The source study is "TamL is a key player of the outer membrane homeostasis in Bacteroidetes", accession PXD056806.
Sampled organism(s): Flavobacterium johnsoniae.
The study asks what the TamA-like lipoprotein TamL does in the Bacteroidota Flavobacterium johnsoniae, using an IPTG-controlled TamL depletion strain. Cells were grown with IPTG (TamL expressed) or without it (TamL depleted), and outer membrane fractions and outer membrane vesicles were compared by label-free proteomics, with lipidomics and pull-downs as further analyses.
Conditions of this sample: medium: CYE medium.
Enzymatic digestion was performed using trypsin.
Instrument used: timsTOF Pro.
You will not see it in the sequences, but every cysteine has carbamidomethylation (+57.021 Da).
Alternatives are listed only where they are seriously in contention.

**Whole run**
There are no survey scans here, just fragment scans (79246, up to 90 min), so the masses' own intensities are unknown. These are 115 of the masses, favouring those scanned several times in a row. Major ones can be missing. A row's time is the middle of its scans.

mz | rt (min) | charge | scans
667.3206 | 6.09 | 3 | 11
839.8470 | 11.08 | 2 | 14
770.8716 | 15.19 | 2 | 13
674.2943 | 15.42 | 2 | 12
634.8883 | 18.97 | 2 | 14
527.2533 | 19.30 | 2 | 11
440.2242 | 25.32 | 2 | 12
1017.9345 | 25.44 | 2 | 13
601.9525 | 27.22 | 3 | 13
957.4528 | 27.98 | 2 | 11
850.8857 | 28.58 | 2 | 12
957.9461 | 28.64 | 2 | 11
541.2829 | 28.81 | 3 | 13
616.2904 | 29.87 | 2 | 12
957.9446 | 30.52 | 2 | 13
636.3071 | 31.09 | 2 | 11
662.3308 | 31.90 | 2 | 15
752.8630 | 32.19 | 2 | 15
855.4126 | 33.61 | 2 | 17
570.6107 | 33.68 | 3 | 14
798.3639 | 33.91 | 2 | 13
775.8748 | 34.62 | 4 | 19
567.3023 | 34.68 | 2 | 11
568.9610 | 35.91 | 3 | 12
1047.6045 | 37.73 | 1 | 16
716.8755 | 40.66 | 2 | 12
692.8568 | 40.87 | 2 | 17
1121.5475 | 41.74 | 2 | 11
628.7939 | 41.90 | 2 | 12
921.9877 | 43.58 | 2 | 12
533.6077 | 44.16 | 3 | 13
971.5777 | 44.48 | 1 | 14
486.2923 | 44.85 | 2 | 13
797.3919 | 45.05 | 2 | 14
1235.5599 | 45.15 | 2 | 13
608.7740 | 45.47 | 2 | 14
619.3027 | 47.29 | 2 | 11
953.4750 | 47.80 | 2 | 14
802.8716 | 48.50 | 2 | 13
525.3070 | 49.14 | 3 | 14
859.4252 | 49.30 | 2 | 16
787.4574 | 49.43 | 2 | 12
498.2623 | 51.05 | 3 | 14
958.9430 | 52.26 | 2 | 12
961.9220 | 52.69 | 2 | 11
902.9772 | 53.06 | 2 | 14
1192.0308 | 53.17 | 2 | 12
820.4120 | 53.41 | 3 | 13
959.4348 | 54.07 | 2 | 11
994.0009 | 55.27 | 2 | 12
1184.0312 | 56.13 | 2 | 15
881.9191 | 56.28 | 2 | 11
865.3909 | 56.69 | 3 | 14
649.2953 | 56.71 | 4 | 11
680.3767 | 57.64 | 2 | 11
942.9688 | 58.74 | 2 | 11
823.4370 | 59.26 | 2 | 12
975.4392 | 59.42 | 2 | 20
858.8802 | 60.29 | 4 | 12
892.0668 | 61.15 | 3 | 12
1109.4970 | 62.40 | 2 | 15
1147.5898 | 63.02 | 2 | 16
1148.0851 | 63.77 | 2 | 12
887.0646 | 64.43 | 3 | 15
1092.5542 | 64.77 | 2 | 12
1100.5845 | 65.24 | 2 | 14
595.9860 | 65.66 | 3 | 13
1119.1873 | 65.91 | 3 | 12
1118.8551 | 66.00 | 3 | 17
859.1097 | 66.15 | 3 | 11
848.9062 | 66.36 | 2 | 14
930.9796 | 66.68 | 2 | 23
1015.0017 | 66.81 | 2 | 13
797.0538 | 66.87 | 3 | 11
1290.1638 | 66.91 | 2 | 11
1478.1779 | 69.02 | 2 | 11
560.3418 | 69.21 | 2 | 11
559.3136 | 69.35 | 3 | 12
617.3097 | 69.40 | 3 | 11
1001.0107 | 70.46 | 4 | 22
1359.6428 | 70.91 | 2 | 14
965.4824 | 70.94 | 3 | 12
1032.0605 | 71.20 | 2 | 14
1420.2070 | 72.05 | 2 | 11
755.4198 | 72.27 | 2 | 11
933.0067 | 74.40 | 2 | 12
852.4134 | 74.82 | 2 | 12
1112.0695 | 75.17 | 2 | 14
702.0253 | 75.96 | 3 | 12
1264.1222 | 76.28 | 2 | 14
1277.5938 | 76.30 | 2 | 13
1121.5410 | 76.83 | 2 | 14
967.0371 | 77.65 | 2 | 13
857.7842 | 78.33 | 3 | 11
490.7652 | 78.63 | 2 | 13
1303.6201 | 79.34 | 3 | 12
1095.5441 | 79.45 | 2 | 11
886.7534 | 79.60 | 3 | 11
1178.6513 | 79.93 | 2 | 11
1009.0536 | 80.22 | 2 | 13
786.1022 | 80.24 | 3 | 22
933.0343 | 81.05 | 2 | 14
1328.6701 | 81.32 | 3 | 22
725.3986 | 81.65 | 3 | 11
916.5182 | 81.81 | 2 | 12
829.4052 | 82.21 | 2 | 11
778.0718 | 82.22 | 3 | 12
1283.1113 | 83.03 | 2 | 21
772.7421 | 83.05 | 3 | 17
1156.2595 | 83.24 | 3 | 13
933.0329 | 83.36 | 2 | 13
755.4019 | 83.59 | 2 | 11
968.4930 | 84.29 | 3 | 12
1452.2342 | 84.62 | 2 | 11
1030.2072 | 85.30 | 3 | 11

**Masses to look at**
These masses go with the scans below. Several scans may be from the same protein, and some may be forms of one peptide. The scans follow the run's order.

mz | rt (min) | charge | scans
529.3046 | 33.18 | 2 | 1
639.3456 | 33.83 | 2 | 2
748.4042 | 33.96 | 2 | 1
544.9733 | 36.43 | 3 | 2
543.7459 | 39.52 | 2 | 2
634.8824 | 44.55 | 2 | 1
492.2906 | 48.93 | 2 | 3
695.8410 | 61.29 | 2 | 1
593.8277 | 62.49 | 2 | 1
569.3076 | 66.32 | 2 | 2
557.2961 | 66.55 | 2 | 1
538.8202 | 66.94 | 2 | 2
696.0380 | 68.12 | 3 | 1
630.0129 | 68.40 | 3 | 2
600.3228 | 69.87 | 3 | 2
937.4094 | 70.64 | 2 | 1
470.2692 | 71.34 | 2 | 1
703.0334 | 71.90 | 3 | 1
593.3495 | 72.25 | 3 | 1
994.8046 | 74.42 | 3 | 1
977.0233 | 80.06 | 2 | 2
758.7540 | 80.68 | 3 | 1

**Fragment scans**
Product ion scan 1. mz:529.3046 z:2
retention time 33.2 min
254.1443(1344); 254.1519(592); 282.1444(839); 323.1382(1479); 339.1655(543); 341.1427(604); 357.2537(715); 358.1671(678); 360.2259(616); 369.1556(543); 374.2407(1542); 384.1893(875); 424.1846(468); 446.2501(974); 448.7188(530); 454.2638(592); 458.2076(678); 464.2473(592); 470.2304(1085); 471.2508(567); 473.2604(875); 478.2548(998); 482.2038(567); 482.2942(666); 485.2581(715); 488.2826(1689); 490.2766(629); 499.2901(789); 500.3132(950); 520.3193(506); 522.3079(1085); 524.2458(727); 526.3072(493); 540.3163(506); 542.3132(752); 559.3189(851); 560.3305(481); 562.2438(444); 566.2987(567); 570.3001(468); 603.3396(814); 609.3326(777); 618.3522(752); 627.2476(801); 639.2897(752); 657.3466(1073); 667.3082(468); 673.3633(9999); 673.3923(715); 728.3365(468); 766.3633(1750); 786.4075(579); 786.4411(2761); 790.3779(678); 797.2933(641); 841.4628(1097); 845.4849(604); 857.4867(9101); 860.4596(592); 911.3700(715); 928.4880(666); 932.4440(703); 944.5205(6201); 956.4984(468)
Assignment: ISAINANGLGK
Match confidence: confident
Peak annotations: y4 374.2407, y5 488.2826, y6 559.3189, y7 673.3633, y8 786.4411, y9 857.4867, y10 944.5205, b5 499.2901, y5-NH3 471.2508, y10-NH3++ 464.2473, b3-H2O 254.1519

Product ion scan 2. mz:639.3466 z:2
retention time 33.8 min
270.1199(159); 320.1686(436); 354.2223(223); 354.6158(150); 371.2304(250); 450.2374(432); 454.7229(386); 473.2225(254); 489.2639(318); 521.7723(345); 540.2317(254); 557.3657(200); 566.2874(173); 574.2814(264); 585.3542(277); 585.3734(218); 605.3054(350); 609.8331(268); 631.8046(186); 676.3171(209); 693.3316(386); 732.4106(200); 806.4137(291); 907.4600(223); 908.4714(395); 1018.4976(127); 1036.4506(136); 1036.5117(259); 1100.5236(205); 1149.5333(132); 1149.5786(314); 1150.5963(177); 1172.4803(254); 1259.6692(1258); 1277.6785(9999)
Assignment: KLETIENQFR
Match confidence: probable
Peak annotations: y3 450.2374, y5 693.3316, y6 806.4137, y7 907.4600, y8 1036.5117, y9 1149.5786, b3 371.2304, b5 585.3542, y5-NH3 676.3171, y8-H2O 1018.4976, y9-H2O++ 566.2874, a5 557.3657, parent 1277.6785

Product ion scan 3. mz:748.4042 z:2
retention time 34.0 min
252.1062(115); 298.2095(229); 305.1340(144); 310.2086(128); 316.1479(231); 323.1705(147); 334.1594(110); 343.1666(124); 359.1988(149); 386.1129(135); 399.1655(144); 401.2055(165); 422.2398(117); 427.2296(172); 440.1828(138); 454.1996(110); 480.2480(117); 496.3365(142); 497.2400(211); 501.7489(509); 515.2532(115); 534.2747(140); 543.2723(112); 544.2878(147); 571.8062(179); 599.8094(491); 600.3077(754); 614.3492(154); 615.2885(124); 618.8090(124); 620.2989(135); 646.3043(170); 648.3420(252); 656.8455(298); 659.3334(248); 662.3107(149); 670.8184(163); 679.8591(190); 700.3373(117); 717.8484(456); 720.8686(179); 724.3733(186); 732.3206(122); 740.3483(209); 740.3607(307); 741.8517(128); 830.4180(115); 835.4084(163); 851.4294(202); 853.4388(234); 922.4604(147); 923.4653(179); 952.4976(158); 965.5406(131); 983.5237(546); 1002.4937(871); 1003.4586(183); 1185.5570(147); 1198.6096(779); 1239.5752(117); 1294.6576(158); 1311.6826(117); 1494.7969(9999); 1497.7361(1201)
Assignment: AIIPVPSKEEQER
Match confidence: likely
Peak annotations: y8 1002.4937, y8++ 501.7489, y10 1198.6096, y10++ 599.8094, y11 1311.6826, b3 298.2095, y11-NH3 1294.6576

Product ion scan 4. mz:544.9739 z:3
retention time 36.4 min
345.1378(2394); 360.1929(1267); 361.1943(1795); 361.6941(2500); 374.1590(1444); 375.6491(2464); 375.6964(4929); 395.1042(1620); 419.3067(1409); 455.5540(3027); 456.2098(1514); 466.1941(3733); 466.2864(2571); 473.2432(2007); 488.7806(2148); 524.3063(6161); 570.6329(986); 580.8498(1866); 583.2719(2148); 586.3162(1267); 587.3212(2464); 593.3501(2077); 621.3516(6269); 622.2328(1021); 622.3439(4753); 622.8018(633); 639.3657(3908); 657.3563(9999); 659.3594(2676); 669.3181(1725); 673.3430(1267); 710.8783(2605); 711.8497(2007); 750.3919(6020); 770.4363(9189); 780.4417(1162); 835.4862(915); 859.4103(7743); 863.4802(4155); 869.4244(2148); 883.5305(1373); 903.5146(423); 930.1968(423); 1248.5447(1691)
Assignment: VIRDHEIIAINPDK
Match confidence: confident
Peak annotations: y4 473.2432, y5 586.3162, y6 657.3563, y7 770.4363, y8 883.5305, y12++ 710.8783, b5 621.3516, b6 750.3919, b6++ 375.6964, b7 863.4802, b8++ 488.7806, b9++ 524.3063, b10++ 580.8498, y4-NH3 456.2098, b4-H2O 466.2864, a5 593.3501, a7 835.4862

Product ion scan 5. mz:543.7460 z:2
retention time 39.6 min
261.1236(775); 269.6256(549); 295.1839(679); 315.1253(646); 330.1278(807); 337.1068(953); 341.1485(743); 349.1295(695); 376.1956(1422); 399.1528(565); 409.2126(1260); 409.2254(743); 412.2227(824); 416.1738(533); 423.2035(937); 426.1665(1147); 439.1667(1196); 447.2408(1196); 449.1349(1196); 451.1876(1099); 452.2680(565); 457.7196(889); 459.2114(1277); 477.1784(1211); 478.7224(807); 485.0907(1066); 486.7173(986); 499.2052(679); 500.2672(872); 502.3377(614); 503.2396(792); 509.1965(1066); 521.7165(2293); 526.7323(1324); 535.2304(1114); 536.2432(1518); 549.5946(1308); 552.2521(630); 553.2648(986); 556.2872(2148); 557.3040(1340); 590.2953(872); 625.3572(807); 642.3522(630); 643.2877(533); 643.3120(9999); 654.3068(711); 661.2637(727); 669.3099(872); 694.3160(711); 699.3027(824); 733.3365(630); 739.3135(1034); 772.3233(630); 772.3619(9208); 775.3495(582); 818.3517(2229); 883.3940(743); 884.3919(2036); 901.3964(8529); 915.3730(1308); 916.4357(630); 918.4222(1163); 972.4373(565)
Assignment: no confident match

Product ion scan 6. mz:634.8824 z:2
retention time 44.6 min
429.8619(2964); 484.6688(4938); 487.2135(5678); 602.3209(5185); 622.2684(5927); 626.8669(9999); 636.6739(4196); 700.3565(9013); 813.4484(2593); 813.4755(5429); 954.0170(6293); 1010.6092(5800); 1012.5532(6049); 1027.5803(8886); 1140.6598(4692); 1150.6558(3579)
Assignment: KITIIPNVENK
Match confidence: probable
Peak annotations: y6 700.3565, y7 813.4484, y9 1027.5803, y10 1140.6598

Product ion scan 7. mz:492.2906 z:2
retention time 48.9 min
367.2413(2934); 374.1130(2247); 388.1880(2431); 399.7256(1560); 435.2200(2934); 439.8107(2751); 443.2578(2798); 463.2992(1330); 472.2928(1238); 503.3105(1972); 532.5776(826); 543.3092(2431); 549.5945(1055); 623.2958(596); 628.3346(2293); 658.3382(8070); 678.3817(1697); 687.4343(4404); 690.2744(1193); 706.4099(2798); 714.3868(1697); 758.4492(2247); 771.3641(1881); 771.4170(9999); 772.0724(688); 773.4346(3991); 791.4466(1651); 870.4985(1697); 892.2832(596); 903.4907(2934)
Assignment: IPRLSNQR
Match confidence: possible
Peak annotations: y6 773.4346, y7 870.4985, b3 367.2413, b4-NH3 463.2992, b7-H2O 791.4466

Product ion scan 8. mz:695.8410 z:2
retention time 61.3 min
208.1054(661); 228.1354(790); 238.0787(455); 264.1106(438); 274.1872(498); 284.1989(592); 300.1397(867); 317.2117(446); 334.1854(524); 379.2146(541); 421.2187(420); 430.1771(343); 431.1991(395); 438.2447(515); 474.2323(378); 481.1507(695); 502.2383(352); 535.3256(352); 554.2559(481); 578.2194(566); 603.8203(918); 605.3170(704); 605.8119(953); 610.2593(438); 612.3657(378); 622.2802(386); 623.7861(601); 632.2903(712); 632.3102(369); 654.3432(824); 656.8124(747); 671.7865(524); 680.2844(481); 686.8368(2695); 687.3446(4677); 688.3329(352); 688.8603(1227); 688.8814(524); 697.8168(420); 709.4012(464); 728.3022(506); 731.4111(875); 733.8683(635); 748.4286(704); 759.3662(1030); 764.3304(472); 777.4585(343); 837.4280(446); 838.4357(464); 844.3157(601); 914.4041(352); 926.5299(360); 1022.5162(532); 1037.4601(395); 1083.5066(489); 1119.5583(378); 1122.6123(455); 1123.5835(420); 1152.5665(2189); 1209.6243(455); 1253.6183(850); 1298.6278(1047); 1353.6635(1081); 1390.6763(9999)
Assignment: HTSIDWFETVR
Match confidence: probable
Peak annotations: y2 274.1872, y6 837.4280, y9 1152.5665, y10 1253.6183, b5 554.2559, b4-H2O 421.2187, parent-H2O++ 686.8368, parent 1390.6763, y6 isotope 838.4357

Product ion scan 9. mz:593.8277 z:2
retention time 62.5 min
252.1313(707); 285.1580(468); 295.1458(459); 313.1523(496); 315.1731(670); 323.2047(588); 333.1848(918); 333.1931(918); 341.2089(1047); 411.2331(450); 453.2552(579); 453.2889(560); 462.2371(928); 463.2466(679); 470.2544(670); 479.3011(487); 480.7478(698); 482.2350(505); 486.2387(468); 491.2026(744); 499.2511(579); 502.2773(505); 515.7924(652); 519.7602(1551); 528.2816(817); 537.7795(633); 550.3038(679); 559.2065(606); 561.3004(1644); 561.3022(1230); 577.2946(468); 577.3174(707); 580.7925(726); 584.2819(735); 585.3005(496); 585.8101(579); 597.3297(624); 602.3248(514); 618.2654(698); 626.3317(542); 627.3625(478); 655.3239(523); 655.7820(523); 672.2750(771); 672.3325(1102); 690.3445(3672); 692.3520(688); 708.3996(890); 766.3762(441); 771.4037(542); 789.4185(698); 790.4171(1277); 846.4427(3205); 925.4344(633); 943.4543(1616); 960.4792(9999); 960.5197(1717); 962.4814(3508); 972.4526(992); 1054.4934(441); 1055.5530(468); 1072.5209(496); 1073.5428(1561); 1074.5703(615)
Assignment: LLNGVEVEWK
Match confidence: confident
Peak annotations: y2 333.1931, y3 462.2371, y4 561.3022, y5 690.3445, y6 789.4185, y7 846.4427, y8 960.4792, y8++ 480.7478, y9 1073.5428, y5-H2O 672.3325, y6-H2O 771.4037, y8-NH3 943.4543, y9-H2O 1055.5530, y9-H2O++ 528.2816, b3-H2O 323.2047, b5-H2O 479.3011, b7-NH3 708.3996, LNG internal 285.1580

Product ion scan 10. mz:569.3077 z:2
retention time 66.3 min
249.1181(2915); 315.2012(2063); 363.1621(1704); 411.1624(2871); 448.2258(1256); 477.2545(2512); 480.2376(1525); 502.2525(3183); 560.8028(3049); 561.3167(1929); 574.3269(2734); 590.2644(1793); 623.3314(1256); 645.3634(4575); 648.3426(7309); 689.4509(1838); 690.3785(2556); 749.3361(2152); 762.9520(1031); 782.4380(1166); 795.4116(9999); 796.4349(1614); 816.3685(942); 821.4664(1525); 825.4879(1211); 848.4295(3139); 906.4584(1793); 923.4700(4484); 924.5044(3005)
Assignment: TLQFSLMAAR
Match confidence: confident
Peak annotations: y4 448.2258, y5 561.3167, y6 648.3426, y7 795.4116, y8 923.4700, b6 690.3785, y8-NH3 906.4584, a3 315.2012, QFS internal 363.1621

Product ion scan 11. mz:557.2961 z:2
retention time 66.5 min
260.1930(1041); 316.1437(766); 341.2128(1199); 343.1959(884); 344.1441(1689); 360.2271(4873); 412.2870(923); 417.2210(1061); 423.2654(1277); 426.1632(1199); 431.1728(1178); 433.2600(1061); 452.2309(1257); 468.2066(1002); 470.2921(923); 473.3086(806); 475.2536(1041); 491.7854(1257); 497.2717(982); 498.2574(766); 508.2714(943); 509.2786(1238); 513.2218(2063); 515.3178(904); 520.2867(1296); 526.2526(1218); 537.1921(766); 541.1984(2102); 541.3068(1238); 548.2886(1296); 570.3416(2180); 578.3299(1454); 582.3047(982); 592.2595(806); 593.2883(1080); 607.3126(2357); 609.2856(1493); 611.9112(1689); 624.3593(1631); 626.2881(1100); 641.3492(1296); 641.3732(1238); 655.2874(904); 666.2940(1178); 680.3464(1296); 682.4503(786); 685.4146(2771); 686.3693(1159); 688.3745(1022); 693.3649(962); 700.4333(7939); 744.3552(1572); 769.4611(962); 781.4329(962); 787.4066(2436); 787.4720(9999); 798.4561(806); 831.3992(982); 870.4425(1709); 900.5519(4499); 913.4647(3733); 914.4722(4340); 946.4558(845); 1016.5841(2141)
Assignment: TVDDIFYIK
Match confidence: probable
Peak annotations: y2 260.1930, y3 423.2654, y7 913.4647, b4 431.1728, y8-NH3++ 498.2574, b5-H2O 526.2526, parent-H2O++ 548.2886, y7 isotope 914.4722

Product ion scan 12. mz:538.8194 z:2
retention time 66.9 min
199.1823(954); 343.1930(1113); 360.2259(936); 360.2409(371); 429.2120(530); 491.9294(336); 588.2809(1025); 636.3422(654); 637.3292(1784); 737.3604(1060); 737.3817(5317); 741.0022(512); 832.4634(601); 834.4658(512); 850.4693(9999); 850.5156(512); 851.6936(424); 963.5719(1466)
Assignment: LLLTFENVK
Match confidence: confident
Peak annotations: y3 360.2259, y5 636.3422, y6 737.3817, y7 850.4693, y3-NH3 343.1930, y7-H2O 832.4634, a2 199.1823

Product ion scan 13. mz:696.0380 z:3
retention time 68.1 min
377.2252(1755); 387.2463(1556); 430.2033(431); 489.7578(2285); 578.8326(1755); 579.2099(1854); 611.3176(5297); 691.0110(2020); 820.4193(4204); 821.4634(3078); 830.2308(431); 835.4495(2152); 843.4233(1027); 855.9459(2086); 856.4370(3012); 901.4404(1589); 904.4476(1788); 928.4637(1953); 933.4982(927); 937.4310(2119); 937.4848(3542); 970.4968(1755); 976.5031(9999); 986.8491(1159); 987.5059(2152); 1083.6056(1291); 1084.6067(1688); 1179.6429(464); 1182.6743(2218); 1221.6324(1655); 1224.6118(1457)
Assignment: LVYADNDIVYVSIHSLHK
Match confidence: probable
Peak annotations: y7 821.4634, y9 1083.6056, y10 1182.6743, y14++ 820.4193, y15++ 855.9459, y16++ 937.4848, b8 904.4476, b17++ 970.4968, y16-H2O++ 928.4637, y9 isotope 1084.6067

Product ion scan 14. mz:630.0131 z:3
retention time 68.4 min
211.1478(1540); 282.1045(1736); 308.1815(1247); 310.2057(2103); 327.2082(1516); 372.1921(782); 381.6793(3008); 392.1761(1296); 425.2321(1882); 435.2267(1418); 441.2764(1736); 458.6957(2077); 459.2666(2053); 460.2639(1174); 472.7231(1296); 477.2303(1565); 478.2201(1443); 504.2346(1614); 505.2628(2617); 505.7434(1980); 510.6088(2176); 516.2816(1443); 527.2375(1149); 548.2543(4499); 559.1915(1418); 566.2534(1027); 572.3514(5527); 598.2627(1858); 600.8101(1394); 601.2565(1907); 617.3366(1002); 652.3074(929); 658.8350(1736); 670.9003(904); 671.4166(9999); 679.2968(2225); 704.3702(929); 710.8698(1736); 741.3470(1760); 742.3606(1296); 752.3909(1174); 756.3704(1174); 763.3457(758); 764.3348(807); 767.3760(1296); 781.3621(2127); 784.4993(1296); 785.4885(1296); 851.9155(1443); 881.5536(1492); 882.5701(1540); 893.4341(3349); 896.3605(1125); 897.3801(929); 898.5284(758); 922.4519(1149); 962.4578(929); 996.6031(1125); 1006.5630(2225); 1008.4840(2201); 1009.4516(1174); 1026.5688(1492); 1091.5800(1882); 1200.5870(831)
Assignment: RYNNMTLNPLVINVAR
Match confidence: confident
Peak annotations: y4 459.2666, y5 572.3514, y6 671.4166, y7 784.4993, y8 881.5536, y8++ 441.2764, y12++ 670.9003, b4 548.2543, b5 679.2968, b7 893.4341, b8++ 504.2346, b11++ 658.8350, b10-NH3 1200.5870

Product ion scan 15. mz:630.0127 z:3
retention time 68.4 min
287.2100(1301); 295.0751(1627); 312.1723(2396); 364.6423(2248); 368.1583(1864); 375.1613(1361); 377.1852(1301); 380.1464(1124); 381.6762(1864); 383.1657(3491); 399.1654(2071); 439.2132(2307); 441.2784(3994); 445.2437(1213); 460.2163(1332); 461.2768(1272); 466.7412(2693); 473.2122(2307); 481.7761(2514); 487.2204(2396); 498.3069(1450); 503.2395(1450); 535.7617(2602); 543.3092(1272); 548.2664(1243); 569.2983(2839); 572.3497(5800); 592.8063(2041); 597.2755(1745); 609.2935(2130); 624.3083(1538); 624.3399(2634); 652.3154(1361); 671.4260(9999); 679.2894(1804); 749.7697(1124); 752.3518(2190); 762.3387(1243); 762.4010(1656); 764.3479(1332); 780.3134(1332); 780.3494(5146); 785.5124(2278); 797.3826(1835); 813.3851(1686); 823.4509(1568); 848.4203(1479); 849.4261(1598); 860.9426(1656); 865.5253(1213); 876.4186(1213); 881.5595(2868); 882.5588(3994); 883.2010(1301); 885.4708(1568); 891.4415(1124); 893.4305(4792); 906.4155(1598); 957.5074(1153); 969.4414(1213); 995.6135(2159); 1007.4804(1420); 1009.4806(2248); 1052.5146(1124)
The same precursor as scan 14 and at about the same time. The peaks in common include scan 14's b4, b5, b7, y5, y6, y8 and y8++.
Assignment: RYNNMTLNPLVINVAR
Match confidence: probable
Peak annotations: y5 572.3497, y6 671.4260, y8 881.5595, y8++ 441.2784, y9 995.6135, y9++ 498.3069, b4 548.2664, b5 679.2894, b6 780.3494, b7 893.4305, b8 1007.4804, b6-H2O 762.3387, b6-H2O++ 381.6762, b7-NH3 876.4186, a6 752.3518, parent-NH3+++ 624.3399

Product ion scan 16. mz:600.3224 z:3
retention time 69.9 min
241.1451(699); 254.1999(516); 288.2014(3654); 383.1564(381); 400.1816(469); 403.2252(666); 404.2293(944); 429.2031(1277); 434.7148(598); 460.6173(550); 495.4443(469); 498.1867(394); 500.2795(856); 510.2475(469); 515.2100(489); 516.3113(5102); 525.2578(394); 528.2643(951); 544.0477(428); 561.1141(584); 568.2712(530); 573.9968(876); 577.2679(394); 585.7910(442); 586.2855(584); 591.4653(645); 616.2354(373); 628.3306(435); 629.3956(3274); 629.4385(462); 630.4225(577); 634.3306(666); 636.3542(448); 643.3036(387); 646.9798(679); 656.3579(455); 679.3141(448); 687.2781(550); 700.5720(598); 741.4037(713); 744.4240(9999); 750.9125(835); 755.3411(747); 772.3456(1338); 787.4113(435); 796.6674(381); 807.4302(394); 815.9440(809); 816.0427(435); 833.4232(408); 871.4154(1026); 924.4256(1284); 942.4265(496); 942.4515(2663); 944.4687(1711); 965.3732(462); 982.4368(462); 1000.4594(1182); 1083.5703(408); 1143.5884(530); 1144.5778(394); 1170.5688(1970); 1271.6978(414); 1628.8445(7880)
Assignment: GIEEVKGNDIDILDLR
Match confidence: confident
Peak annotations: y2 288.2014, y3 403.2252, y4 516.3113, y5 629.3956, y6 744.4240, y10 1143.5884, y11 1271.6978, y11++ 636.3542, y14 1628.8445, b4 429.2031, b5 528.2643, b6 656.3579, b9 942.4515, b11 1170.5688, b11++ 585.7910, y13-H2O++ 741.4037, b5-H2O 510.2475, b9-H2O 924.4256, b11-NH3++ 577.2679, GNDI internal 400.1816

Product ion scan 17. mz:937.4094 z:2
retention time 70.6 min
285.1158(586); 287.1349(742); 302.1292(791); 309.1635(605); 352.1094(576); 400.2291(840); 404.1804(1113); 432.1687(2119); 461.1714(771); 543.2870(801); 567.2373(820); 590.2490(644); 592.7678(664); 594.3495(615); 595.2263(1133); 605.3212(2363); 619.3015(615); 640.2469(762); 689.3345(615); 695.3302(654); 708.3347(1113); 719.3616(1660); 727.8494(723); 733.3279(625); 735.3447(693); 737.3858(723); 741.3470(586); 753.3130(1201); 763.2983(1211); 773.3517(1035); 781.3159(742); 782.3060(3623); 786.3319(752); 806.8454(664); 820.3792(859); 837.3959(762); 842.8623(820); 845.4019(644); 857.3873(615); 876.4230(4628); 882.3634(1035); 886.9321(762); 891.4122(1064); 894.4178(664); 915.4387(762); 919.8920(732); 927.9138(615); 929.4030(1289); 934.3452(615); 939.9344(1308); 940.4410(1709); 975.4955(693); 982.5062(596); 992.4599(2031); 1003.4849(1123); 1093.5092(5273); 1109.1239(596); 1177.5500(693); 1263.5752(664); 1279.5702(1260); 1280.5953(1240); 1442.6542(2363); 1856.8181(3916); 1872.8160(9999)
Assignment: SSQEYWTN[Deamidated]GTNPWFR
Match confidence: probable
Peak annotations: y4 605.3212, y5 719.3616, y8 992.4599, y9 1093.5092, y10 1279.5702, y11 1442.6542, b4 432.1687, b6 781.3159, b7 882.3634, b3-H2O 285.1158, b6-H2O 763.2983, a4 404.1804

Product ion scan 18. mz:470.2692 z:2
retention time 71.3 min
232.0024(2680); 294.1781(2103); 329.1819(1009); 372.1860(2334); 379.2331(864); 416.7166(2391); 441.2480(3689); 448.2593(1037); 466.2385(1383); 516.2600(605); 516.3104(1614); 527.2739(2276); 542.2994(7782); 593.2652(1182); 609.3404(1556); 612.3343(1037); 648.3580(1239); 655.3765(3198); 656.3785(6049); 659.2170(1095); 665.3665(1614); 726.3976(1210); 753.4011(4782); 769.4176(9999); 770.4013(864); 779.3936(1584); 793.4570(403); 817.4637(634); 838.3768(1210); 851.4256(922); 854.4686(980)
Assignment: unknown

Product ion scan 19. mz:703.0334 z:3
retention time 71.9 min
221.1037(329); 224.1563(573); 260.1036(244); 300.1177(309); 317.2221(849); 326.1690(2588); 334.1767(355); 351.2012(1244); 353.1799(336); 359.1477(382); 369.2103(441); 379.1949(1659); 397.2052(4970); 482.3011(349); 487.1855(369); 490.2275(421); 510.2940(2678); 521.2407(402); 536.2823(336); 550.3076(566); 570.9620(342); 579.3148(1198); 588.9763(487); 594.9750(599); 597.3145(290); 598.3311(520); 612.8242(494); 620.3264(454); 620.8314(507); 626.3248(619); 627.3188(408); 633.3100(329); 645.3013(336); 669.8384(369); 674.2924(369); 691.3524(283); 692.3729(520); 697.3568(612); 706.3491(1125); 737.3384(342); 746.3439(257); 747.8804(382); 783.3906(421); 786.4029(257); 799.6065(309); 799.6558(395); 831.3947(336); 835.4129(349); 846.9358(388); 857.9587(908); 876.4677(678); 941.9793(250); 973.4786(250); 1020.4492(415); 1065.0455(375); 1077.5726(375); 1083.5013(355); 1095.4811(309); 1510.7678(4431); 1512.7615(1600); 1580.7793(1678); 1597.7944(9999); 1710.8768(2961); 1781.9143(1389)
Assignment: [Glu->pyro-Glu]-ELTALSVGDYVTHIDHGIGK
Match confidence: likely
Peak annotations: y3 317.2221, y6 626.3248, y8 876.4677, y11++ 620.3264, y13++ 706.3491, y14 1510.7678, y15 1597.7944, y16 1710.8768, y17 1781.9143, y18++ 941.9793, b3 326.1690, b4 397.2052, b5 510.2940, b6 597.3145, y15-NH3 1580.7793, y16-H2O++ 846.9358, b4-H2O 379.1949, b6-H2O 579.3148, a4 369.2103, parent-NH3+++ 697.3568, y11++ isotope 620.8314

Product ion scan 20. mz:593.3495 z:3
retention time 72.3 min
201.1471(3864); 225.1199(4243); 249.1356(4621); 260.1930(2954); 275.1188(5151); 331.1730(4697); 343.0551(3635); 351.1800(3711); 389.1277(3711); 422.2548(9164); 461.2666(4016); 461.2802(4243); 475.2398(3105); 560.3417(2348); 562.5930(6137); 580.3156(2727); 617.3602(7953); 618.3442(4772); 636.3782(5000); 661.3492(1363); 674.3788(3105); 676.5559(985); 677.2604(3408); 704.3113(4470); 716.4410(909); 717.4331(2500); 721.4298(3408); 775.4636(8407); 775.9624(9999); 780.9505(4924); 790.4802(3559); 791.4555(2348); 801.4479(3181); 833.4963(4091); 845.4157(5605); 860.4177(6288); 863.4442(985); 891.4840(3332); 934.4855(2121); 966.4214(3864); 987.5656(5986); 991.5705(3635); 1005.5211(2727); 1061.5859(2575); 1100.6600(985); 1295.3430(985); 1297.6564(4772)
Assignment: NLVGGHVISALVGVTVNK as its M+1 isotope
Match confidence: likely
Peak annotations: y4 461.2666, y5 560.3417, y6 617.3602, y7 716.4410, y10 987.5656, y11 1100.6600, y16++ 775.4636, y16++ isotope 775.9624

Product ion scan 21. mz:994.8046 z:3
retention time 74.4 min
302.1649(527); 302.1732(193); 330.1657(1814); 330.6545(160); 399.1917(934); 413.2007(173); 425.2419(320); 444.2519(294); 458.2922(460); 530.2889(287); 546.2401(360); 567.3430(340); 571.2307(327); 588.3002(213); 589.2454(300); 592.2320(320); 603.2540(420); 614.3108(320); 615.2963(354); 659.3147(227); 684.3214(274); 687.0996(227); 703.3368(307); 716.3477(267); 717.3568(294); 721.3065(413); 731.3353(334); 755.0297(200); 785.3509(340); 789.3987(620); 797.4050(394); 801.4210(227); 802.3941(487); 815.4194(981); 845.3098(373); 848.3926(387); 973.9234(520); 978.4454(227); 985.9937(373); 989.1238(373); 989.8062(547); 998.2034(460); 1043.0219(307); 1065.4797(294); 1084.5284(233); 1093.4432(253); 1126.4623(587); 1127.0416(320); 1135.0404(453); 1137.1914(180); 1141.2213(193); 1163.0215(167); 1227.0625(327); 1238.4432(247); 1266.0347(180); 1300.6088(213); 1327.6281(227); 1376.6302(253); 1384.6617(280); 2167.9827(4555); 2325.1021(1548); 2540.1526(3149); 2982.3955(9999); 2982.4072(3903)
Assignment: TDLISEGVPVIHYGEMYTHYGTWADK
Match confidence: possible
Peak annotations: y18 2167.9827, y21++ 1227.0625, y22 2540.1526, b3 330.1657, b5 530.2889, b6 659.3147, b7 716.3477, b8 815.4194, y6-NH3++ 330.6545, b4-H2O 425.2419, b8-H2O 797.4050, a3 302.1732, parent-NH3+++ 989.1238, parent 2982.3955

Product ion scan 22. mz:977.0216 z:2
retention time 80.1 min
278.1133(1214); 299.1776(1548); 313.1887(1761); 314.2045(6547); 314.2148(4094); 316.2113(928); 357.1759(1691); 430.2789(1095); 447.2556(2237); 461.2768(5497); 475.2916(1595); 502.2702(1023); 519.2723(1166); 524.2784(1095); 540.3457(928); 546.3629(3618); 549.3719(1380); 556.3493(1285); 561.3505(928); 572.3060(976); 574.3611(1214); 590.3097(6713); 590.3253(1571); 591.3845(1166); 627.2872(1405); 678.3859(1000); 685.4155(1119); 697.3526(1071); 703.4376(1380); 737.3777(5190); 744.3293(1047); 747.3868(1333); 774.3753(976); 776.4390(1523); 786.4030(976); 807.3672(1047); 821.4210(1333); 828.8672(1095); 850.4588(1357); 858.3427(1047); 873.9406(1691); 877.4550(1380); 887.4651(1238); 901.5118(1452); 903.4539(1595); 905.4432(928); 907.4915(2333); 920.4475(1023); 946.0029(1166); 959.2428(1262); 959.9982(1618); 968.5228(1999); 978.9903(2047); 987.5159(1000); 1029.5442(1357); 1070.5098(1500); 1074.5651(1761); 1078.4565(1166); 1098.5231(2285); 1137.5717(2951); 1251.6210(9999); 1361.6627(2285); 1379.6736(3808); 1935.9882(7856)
Assignment: TVLFIQNTEGLFSQLDK
Match confidence: confident
Peak annotations: y5 590.3097, y6 737.3777, y7 850.4588, y8 907.4915, y10 1137.5717, y11 1251.6210, y12 1379.6736, b3 314.2045, b4 461.2768, b5 574.3611, y5-H2O 572.3060, y12-H2O 1361.6627, b5-H2O 556.3493, b9-NH3 1029.5442, a5 546.3629, parent-NH3++ 968.5228, QLD internal 357.1759

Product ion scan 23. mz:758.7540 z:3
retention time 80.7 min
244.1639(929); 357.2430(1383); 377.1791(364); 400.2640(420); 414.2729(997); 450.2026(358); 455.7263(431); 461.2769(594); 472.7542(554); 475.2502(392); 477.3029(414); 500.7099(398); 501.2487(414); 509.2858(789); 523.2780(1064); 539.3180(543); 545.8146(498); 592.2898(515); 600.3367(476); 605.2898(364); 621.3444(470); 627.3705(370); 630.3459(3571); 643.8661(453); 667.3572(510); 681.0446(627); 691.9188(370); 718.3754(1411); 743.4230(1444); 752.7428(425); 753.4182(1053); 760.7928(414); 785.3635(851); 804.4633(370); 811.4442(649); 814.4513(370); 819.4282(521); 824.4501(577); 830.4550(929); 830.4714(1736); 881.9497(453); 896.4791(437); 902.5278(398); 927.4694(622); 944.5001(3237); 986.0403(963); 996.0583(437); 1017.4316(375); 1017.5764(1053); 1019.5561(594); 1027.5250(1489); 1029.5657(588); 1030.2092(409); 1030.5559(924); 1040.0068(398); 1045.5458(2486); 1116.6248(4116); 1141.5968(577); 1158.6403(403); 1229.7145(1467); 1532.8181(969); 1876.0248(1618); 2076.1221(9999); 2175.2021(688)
Assignment: VVSILDKFDVLTNSISEGLPK
Match confidence: confident
Peak annotations: y2 244.1639, y3 357.2430, y4 414.2729, y6 630.3459, y7 743.4230, y8 830.4550, y9 944.5001, y9++ 472.7542, y10 1045.5458, y10++ 523.2780, y11 1158.6403, y15++ 824.4501, y16++ 881.9497, y17 1876.0248, y19 2076.1221, y20 2175.2021, b6 627.3705, b8 902.5278, b9 1017.5764, b9++ 509.2858, b10 1116.6248, b11 1229.7145, y9-NH3 927.4694, y10-H2O 1027.5250, y11-NH3 1141.5968, y18-H2O++ 986.0403, y19-H2O++ 1029.5657, b15-NH3++ 814.4513, parent-H2O+++ 752.7428, FDVL internal 475.2502

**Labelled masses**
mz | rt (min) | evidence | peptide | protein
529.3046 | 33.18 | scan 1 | ISAINANGLGK | Restriction modification system DNA specificity domain protein (A5FBL2)
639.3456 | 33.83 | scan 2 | KLETIENQFR | Hypothetical lipoprotein (A5FFK2)
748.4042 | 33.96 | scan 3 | AIIPVPSKEEQER (uncertain) | Restriction modification system DNA specificity domain protein (A5FBL2), if the peptide is right
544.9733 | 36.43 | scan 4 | VIRDHEIIAINPDK | Uncharacterized protein (A0A1M5W4S8)
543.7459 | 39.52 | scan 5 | unlabelled | -
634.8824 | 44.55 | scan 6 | KITIIPNVENK | mfd
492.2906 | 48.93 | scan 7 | IPRLSNQR (uncertain) | GH3 auxin-responsive promoter (A0A1J7BTH4), if the peptide is right
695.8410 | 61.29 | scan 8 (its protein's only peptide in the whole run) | HTSIDWFETVR | DNA-binding response regulator, OmpR family, contains REC and winged-helix (WHTH) domain (A0A1M6RA59) (rests on one peptide)
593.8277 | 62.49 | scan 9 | LLNGVEVEWK | Restriction modification system DNA specificity domain protein (A5FBL2)
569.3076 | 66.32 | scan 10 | TLQFSLMAAR | mfd
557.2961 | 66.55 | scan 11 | TVDDIFYIK | Restriction modification system DNA specificity domain protein (A5FBL2)
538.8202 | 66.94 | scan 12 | LLLTFENVK | mfd
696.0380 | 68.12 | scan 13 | LVYADNDIVYVSIHSLHK | mfd
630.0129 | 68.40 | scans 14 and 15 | RYNNMTLNPLVINVAR | GH3 auxin-responsive promoter (A0A1J7BTH4)
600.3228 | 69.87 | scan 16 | GIEEVKGNDIDILDLR | rsfS
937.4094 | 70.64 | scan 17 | SSQEYWTN[Deamidated]GTNPWFR | Restriction modification system DNA specificity domain protein (A5FBL2)
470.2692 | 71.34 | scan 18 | unlabelled | -
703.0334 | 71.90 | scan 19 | [Glu->pyro-Glu]-ELTALSVGDYVTHIDHGIGK (uncertain) | mfd, if the peptide is right
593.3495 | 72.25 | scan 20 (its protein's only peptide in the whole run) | NLVGGHVISALVGVTVNK as its M+1 isotope (uncertain) | HPP family protein (A0A1M6WVE2), if the peptide is right (rests on one peptide)
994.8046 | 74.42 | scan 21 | TDLISEGVPVIHYGEMYTHYGTWADK (uncertain) | Restriction modification system DNA specificity domain protein (A5FBL2), if the peptide is right
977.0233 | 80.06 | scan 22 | TVLFIQNTEGLFSQLDK | mfd
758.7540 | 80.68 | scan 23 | VVSILDKFDVLTNSISEGLPK | Restriction modification system DNA specificity domain protein (A5FBL2)

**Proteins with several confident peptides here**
- Scans 1, 9, 11, 17 and 23: 5 peptides of Restriction modification system DNA specificity domain protein (Fjoh_4394, A5FBL2). These scans cover residues 7-25, 33-47, 345-355 and 369-389 of its 414 residues. Scans 3 and 21 may belong here too.
- Scans 6, 10, 12, 13 and 22: 5 peptides of Transcription-repair-coupling factor (mfd, A5FKM8). These scans cover residues 224-234, 251-267, 472-489, 723-732 and 1099-1107 of its 1121 residues. Scan 19 may belong here too.